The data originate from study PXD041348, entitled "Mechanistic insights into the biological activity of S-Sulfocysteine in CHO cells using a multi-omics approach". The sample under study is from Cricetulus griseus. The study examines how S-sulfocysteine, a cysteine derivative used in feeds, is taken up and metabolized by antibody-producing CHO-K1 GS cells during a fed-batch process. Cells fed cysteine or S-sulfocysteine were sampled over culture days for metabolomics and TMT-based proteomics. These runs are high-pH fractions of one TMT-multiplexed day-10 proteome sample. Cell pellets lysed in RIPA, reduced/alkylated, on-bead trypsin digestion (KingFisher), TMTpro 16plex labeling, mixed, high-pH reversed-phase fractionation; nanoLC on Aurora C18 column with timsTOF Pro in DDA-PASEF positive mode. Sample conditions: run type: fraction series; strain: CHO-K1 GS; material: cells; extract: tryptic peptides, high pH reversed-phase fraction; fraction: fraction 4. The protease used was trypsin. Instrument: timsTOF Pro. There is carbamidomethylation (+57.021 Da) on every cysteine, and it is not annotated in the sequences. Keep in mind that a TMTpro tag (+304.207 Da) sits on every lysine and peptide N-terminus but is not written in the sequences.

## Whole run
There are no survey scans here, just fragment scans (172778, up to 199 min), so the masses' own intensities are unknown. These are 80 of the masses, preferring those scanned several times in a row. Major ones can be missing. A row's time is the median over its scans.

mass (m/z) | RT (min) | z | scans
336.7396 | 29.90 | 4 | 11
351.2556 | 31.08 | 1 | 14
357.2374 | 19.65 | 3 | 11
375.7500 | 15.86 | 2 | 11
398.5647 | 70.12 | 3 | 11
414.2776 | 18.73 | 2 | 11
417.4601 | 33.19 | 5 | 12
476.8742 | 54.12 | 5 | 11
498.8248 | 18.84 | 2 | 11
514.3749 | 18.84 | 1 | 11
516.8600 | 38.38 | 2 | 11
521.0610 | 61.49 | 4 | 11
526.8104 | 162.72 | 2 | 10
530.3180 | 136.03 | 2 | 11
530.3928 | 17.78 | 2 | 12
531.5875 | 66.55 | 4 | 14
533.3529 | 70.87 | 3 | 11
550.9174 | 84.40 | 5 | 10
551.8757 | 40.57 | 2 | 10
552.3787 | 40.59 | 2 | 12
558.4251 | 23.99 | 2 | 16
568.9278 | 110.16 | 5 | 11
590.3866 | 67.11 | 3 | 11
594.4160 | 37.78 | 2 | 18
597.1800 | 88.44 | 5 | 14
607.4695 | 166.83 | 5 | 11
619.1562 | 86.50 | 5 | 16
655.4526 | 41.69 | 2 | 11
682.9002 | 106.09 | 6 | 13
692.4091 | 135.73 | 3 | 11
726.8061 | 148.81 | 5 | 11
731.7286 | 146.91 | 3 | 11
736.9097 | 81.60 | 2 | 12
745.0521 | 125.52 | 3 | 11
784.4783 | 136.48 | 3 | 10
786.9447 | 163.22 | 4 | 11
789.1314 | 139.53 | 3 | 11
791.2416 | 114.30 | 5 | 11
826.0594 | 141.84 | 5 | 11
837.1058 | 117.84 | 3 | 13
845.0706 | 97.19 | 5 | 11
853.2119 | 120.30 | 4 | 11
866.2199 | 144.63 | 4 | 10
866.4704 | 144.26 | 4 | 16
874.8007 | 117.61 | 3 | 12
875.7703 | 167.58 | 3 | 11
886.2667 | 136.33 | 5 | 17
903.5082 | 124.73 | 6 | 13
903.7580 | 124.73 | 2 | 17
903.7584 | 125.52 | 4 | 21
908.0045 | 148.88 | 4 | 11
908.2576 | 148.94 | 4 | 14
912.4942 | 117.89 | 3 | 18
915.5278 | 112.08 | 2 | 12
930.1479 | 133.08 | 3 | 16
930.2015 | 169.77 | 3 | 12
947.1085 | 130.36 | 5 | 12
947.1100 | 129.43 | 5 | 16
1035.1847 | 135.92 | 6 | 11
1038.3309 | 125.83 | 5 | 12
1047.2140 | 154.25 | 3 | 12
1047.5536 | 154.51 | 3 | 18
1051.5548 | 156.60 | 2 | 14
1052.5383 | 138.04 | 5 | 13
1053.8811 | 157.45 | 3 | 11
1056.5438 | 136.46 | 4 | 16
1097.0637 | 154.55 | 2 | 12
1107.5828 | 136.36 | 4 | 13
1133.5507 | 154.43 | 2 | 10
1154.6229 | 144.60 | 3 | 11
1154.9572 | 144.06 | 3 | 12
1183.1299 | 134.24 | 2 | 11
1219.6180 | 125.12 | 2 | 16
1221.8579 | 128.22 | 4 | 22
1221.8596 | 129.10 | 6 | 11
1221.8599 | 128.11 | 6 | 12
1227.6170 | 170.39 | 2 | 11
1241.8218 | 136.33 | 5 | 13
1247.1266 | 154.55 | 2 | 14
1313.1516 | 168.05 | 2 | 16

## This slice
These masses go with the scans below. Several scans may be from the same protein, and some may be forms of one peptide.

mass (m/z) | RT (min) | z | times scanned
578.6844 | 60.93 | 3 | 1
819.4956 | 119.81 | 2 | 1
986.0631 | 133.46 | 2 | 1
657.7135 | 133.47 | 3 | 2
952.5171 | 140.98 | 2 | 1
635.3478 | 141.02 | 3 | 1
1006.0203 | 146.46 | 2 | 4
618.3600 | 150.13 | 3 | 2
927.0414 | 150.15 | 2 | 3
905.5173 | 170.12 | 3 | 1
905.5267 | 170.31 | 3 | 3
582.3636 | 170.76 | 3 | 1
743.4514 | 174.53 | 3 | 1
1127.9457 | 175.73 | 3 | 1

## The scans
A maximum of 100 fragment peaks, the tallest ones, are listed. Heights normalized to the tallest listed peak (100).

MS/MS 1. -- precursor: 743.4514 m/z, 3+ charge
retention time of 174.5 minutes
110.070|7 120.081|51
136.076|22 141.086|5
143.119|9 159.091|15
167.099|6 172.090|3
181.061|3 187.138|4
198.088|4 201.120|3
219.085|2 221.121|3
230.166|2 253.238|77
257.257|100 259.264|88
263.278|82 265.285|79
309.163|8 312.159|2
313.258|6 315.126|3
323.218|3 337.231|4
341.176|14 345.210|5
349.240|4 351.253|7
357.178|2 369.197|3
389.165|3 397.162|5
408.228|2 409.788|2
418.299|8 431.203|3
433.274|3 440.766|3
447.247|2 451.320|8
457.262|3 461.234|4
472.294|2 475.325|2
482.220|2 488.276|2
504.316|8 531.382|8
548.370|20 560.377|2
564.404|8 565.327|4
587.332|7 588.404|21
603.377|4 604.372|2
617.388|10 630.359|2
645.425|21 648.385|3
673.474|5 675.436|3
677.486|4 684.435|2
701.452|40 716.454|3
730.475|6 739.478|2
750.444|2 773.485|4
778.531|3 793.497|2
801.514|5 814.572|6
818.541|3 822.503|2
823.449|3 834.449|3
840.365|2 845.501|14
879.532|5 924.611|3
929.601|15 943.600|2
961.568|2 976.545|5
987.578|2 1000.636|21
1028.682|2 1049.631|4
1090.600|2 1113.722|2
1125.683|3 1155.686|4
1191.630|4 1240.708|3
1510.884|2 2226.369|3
Ion assignments:
y1	451.320
y2	548.370
y3	645.425
y3^2	323.218
y5	801.514
y7	987.578
b1	418.299
b2	531.382
b3	588.404
b5	814.572
b6	929.601
b7	1000.636
b8	1113.722
y4-H2O	684.435
Likeliest peptide: ILGIIDAIQDAVGPPK (confidence 90%)
Apparently also in the isolation window: QALIDMNTLFTLLK/3 at m/z 743.78, with y2 564.404, y3 677.486, b4 730.475, y4 778.531, b5 845.501, b6 976.545, b8 1191.630

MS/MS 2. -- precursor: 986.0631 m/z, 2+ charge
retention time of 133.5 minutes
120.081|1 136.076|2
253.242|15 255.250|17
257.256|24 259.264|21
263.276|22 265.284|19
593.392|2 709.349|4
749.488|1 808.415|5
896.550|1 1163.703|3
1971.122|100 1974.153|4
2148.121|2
Ion assignments:
y3	593.392
y5	749.488
y6	896.550
y9	1163.703
b4	709.349
b5	808.415
parent	1971.122
imm. F	120.081
Likeliest peptide: SMADVPLGFGVAAK (confidence 90%)

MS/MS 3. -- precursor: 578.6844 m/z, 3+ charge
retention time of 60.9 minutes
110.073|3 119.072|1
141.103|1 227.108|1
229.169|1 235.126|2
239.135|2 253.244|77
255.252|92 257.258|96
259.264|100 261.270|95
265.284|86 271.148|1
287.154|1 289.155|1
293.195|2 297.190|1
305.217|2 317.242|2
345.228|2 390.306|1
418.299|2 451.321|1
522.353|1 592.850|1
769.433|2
Ion assignments:
y1	451.321
y2	522.353
y4	769.433
b1	418.299
a1	390.306
cleaved tag	305.217
Likeliest peptide: IKDSCAK (confidence 90%)

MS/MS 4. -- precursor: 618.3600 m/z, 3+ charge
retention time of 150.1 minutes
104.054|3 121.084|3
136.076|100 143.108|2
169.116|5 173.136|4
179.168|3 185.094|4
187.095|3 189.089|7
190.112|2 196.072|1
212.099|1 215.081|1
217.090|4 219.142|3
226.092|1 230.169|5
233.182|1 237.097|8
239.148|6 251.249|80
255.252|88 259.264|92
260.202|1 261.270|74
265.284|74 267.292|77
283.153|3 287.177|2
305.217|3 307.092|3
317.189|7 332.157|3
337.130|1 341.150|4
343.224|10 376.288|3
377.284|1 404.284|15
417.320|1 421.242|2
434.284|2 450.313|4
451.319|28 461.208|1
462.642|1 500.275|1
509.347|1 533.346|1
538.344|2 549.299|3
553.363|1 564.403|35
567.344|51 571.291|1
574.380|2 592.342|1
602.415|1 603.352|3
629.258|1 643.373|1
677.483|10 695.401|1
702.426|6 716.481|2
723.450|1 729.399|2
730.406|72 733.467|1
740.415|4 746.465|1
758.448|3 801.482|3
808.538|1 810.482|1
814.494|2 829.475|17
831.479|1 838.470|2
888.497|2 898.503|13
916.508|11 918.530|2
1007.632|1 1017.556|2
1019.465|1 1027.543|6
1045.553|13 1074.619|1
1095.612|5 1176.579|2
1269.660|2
Ion assignments:
y1	451.319
y2	564.403
y3	677.483
y4	808.538
b1	404.284
b2	567.344
b3	730.406
b4	829.475
b5	916.508
b6	1045.553
b7	1176.579
b5-H2O	898.503
b6-H2O	1027.543
a1	376.288
a4	801.482
a6	1017.556
internal SEMI	461.208
imm. M	104.054
imm. Y	136.076
Likeliest peptide: VYYVSEMILK (confidence 99%)

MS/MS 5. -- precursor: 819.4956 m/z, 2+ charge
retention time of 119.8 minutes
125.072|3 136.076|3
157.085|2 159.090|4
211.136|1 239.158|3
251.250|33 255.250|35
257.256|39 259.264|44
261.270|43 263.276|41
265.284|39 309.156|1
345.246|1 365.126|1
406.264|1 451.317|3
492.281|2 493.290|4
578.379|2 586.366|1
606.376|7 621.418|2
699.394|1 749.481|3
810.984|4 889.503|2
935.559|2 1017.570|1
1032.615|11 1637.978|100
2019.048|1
Ion assignments:
y1	451.317
y3	621.418
y4	749.481
y5	935.559
y6	1032.615
b1	406.264
b2	493.290
b3	606.376
b5	889.503
b6	1017.570
a3	578.379
parent-NH3^2	810.984
parent	1637.978
imm. W	159.090
Likeliest peptide: TSLPWQGLK (confidence 90%)

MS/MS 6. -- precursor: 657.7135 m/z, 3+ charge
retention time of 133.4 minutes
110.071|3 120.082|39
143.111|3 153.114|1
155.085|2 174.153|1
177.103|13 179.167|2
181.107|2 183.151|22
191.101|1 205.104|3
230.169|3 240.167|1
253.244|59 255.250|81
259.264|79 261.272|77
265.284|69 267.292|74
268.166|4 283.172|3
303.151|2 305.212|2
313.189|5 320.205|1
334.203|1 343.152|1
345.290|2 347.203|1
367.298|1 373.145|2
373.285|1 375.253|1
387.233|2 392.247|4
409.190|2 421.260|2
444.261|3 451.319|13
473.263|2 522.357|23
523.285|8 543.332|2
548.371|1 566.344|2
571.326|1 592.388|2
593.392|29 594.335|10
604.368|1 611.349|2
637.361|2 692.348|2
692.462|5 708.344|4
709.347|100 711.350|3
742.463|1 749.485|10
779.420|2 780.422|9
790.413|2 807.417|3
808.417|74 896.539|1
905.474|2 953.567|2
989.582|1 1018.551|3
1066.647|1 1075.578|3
Same neutral mass as scan 2, at another charge and at about the same time. Shared peaks include scan 2's b4, b5, y3, y5 and y6.
Ion assignments:
y1	451.319
y2	522.357
y3	593.392
y4	692.462
y5	749.485
y5^2	375.253
y6	896.539
y7	953.567
y8	1066.647
b1	392.247
b2	523.285
b3	594.335
b4	709.347
b5	808.417
b6	905.474
b7	1018.551
b8	1075.578
b5-H2O	790.413
a5	780.422
internal PLG	268.166
internal PLGFGV	571.326
imm. F	120.082
cleaved tag	305.212
Likeliest peptide: SMADVPLGFGVAAK (confidence 99%)

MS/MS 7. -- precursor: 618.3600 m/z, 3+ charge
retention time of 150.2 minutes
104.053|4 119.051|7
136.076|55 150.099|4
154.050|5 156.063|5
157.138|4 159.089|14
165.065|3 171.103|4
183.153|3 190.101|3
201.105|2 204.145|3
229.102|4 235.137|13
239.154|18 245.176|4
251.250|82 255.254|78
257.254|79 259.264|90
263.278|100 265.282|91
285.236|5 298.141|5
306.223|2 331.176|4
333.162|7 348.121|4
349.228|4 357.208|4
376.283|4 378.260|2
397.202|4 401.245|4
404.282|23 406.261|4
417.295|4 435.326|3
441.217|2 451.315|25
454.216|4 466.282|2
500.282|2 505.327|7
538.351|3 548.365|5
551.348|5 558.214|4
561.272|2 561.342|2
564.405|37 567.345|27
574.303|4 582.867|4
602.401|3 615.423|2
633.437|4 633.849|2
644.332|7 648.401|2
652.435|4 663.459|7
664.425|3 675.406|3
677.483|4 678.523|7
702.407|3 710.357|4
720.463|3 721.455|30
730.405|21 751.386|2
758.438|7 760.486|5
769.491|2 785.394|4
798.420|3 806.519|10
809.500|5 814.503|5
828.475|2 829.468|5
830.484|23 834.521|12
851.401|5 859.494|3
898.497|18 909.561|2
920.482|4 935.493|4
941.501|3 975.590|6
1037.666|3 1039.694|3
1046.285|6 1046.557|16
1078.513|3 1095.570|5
Same precursor as scan 4 and at about the same time. Recurring here: scan 4's b1, b2, b3, b4, y1, y2 and y3.
Ion assignments:
y1	451.315
y2	564.405
y3	677.483
b1	404.282
b2	567.345
b3	730.405
b4	829.468
b5-H2O	898.497
a1	376.283
a3	702.407
imm. M	104.053
imm. Y	136.076
Likeliest peptide: VYYVSEMILK (confidence 99%)

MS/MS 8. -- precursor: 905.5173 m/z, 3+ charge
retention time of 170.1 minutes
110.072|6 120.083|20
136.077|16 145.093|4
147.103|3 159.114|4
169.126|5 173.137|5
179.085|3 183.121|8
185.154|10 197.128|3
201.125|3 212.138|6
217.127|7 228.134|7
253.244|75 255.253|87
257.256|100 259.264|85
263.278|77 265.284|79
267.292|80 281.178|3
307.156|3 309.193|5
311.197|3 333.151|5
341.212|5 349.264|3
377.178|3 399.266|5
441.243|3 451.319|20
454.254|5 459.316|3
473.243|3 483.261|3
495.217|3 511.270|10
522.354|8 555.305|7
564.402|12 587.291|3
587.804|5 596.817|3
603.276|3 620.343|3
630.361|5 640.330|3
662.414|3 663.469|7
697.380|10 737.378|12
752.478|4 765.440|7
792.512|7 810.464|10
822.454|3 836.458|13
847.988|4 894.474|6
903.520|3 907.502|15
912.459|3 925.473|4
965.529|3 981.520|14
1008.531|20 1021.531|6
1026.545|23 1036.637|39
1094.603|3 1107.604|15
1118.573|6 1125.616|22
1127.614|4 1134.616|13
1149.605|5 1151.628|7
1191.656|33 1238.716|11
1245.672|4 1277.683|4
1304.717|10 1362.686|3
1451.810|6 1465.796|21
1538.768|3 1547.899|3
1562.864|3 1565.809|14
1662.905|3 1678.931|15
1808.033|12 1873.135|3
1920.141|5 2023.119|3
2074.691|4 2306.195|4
Ion assignments:
y1	451.319
y2	564.402
y3	663.469
y4	792.512
y6	1036.637
b3	697.380
b4	810.464
b6	1026.545
b7	1125.616
b10	1465.796
b12	1678.931
b6-H2O	1008.531
b7-H2O	1107.604
internal NLNV	441.243
imm. F	120.083
imm. Y	136.077
Likeliest peptide: TYQIDTVINLNVPFEVIK (confidence 90%)

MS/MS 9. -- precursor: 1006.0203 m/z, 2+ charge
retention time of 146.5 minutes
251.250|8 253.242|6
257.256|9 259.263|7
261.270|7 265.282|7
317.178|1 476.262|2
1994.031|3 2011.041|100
Ion assignments:
y4	476.262
parent	2011.041
Likeliest peptide: NLTQCSWLLDGFPR (confidence 60%)

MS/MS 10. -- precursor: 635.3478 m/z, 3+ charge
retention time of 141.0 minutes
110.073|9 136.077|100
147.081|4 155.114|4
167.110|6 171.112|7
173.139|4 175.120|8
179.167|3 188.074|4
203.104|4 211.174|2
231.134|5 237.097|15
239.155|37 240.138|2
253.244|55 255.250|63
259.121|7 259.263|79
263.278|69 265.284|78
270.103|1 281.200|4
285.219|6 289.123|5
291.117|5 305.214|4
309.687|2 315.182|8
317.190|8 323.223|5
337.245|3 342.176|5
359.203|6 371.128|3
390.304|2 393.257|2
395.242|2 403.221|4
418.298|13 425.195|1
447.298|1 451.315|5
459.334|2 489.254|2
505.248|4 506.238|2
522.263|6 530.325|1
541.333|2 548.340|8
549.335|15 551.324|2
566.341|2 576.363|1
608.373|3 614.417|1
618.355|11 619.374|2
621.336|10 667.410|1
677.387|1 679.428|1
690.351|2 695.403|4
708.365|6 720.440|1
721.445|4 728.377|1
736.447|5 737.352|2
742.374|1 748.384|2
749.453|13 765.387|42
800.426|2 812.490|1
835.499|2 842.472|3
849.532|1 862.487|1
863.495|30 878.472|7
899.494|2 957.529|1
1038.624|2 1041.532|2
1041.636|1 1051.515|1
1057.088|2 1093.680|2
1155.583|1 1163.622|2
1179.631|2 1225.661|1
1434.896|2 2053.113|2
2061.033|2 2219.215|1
Ion assignments:
y1	175.120
y3	359.203
y4	522.263
y5	621.336
y6	708.365
y7	765.387
y8	878.472
y9	1041.532
y10	1155.583
b1	418.298
b2	549.335
b4	749.453
b5	863.495
y3-NH3	342.176
y6-H2O	690.351
b3-H2O	618.355
b8-NH3	1179.631
a1	390.304
a3	608.373
a5	835.499
imm. Y	136.077
cleaved tag	305.214
Likeliest peptide: LMSINYLGSVYPSR (confidence 99%)

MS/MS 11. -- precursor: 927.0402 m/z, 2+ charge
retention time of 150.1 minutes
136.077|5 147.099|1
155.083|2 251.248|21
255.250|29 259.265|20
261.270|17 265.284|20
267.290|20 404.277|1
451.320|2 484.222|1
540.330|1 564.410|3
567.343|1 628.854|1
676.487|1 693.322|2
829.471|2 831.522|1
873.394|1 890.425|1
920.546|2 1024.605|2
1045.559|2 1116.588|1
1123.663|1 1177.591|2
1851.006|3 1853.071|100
The same neutral mass as scan 4, at another charge and at about the same time. Shared peaks include scan 4's b1, b2, b4, b6, y1 and y2.
Ion assignments:
y1	451.320
y2	564.410
y6	1024.605
y7	1123.663
b1	404.277
b2	567.343
b4	829.471
b6	1045.559
y5-NH3	920.546
parent	1853.071
imm. Y	136.077
Likeliest peptide: VYYVSEMILK (confidence 90%)

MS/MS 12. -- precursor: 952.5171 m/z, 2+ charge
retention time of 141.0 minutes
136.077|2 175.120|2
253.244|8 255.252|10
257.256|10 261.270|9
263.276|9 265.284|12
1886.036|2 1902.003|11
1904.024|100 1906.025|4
Ion assignments:
y1	175.120
parent	1904.024
imm. Y	136.077
Likeliest peptide: LMSINYLGSVYPSR (confidence 60%)

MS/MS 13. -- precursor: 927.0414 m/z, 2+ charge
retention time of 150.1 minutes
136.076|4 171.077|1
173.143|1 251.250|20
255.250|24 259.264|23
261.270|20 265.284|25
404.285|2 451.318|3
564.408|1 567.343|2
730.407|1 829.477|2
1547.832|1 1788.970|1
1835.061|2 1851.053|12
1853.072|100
The same precursor as scan 11 and at about the same time. Recurring here: that scan's b1, b2, b4, y1 and y2.
Ion assignments:
y1	451.318
y2	564.408
b1	404.285
b2	567.343
b3	730.407
b4	829.477
parent	1853.072
imm. Y	136.076
Likeliest peptide: VYYVSEMILK (confidence 90%)

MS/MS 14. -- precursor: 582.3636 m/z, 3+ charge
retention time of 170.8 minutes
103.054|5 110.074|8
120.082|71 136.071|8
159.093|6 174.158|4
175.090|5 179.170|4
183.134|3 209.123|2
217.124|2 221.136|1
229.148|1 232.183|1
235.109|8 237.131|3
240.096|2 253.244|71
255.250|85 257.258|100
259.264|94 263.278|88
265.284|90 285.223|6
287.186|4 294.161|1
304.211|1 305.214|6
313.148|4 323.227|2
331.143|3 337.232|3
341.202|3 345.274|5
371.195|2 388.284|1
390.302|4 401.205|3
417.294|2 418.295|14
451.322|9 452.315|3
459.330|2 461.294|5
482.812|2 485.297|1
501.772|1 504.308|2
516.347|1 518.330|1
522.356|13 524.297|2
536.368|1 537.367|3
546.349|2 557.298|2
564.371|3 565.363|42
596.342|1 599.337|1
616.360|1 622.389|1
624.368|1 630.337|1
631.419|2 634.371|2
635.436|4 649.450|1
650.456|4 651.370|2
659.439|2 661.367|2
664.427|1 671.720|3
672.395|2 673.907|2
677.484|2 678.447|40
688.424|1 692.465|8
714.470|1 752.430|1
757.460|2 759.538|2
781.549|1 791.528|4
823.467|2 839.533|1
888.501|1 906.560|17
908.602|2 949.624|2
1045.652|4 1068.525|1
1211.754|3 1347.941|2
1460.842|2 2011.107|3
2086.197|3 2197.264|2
Ion assignments:
y1	451.322
y2	522.356
y3	635.436
y4	692.465
y5	839.533
b1	418.295
b2	565.363
b3	678.447
b4	791.528
b5	906.560
a1	390.302
a2	537.367
a3	650.456
imm. F	120.082
cleaved tag	305.214
Likeliest peptide: LFLIDFGLAK (confidence 99%)

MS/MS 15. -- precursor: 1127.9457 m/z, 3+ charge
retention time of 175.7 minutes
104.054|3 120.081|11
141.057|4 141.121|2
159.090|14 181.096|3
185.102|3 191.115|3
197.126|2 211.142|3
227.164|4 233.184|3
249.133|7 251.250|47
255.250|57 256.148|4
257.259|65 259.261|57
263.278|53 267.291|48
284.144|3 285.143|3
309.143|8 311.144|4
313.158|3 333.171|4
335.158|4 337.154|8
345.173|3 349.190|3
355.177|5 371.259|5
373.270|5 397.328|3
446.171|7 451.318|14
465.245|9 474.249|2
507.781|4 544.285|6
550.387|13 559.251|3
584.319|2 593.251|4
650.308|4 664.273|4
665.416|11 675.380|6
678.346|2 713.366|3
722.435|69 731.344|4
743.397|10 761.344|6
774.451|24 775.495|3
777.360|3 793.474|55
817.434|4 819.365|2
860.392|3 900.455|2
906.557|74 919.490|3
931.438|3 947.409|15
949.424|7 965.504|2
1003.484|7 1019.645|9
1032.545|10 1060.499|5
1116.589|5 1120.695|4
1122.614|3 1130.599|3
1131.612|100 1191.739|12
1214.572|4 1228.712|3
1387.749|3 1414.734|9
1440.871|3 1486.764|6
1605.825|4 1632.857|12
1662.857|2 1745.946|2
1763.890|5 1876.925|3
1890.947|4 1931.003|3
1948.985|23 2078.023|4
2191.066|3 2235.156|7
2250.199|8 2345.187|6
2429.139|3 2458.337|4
Ion assignments:
y1	451.318
y2	550.387
y3	665.416
y4	722.435
y5	793.474
y6	906.557
y7	1019.645
y8	1120.695
y9	1191.739
b1	465.245
b3	675.380
b4	774.451
b7	1032.545
b8	1131.612
b10	1414.734
b12	1632.857
b13	1763.890
b15	1948.985
b16	2078.023
b2-H2O	544.285
b19-H2O	2345.187
internal PL	211.142
internal PWA	355.177
internal MQGE	446.171
internal PWAFMQ	761.344
imm. M	104.054
imm. F	120.081
imm. W	159.090
Likeliest peptide: CPLVGSNVPWAFMQGEIATILAGDVK (confidence 99%)

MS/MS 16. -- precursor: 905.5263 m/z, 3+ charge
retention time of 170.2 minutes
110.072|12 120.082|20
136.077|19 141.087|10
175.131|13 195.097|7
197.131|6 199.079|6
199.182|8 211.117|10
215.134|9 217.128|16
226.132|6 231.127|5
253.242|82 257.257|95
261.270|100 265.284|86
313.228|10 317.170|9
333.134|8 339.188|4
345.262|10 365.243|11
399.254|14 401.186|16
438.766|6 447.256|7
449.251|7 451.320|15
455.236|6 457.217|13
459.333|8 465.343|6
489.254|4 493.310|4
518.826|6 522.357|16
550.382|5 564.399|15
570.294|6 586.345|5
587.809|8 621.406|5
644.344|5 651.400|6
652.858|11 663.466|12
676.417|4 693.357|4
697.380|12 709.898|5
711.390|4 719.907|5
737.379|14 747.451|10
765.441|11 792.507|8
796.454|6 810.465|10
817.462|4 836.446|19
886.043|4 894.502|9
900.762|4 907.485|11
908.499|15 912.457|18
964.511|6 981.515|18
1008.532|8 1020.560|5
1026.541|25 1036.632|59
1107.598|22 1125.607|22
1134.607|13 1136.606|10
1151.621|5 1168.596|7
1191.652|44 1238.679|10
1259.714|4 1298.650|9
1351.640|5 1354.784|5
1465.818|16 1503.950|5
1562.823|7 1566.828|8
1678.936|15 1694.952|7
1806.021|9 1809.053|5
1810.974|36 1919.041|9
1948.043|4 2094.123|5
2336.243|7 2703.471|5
Same precursor as scan 8 and at about the same time. Recurring here: that scan's b7, b10, b12, y1, y2, y3, y4 and y6.
Ion assignments:
y1	451.320
y2	564.399
y3	663.466
y4	792.507
y6	1036.632
y6^2	518.826
b3	697.380
b4	810.465
b6	1026.541
b7	1125.607
b8	1238.679
b10	1465.818
b12	1678.936
b5-H2O	907.485
b6-H2O	1008.532
b7-H2O	1107.598
b11-NH3	1562.823
imm. F	120.082
imm. Y	136.077
Likeliest peptide: TYQIDTVINLNVPFEVIK (confidence 99%)

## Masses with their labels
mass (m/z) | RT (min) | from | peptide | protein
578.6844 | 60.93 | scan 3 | IKDSCAK | Snx5
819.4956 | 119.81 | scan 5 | TSLPWQGLK | Csnk1a1
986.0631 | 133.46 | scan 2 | SMADVPLGFGVAAK | 60S ribosome subunit biogenesis protein NIP7 homolog (A0A8C2LLW7)
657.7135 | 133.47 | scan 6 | SMADVPLGFGVAAK | 60S ribosome subunit biogenesis protein NIP7 homolog (A0A8C2LLW7)
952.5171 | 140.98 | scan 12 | LMSINYLGSVYPSR (uncertain) | Kdsr, if the peptide is right
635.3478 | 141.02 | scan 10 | LMSINYLGSVYPSR | Kdsr
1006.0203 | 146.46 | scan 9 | NLTQCSWLLDGFPR (uncertain) | Ak3, if the peptide is right
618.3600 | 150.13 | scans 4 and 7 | VYYVSEMILK | 60S ribosome subunit biogenesis protein NIP7 homolog (A0A8C2LLW7)
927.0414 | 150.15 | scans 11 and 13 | VYYVSEMILK | 60S ribosome subunit biogenesis protein NIP7 homolog (A0A8C2LLW7)
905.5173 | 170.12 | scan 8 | TYQIDTVINLNVPFEVIK | Ak3
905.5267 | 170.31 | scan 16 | TYQIDTVINLNVPFEVIK | Ak3
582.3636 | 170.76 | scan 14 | LFLIDFGLAK | Csnk1a1
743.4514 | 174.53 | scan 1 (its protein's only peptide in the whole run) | ILGIIDAIQDAVGPPK | Cblb (rests on one peptide)
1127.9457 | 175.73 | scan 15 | CPLVGSNVPWAFMQGEIATILAGDVK | Irf2bpl

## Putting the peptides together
- Scans 2, 4, 6, 7, 11 and 13: 2 peptides of 60S ribosome subunit biogenesis protein NIP7 homolog (LOC100771208, A0A8C2LLW7). These scans cover residues 44-53 and 135-148 of its 180 residues.
- Scans 5 and 14: 2 peptides of Casein kinase I isoform alpha (Csnk1a1, A0A9J7FEY2). These scans cover residues 181-190 and 245-253 of its 374 residues.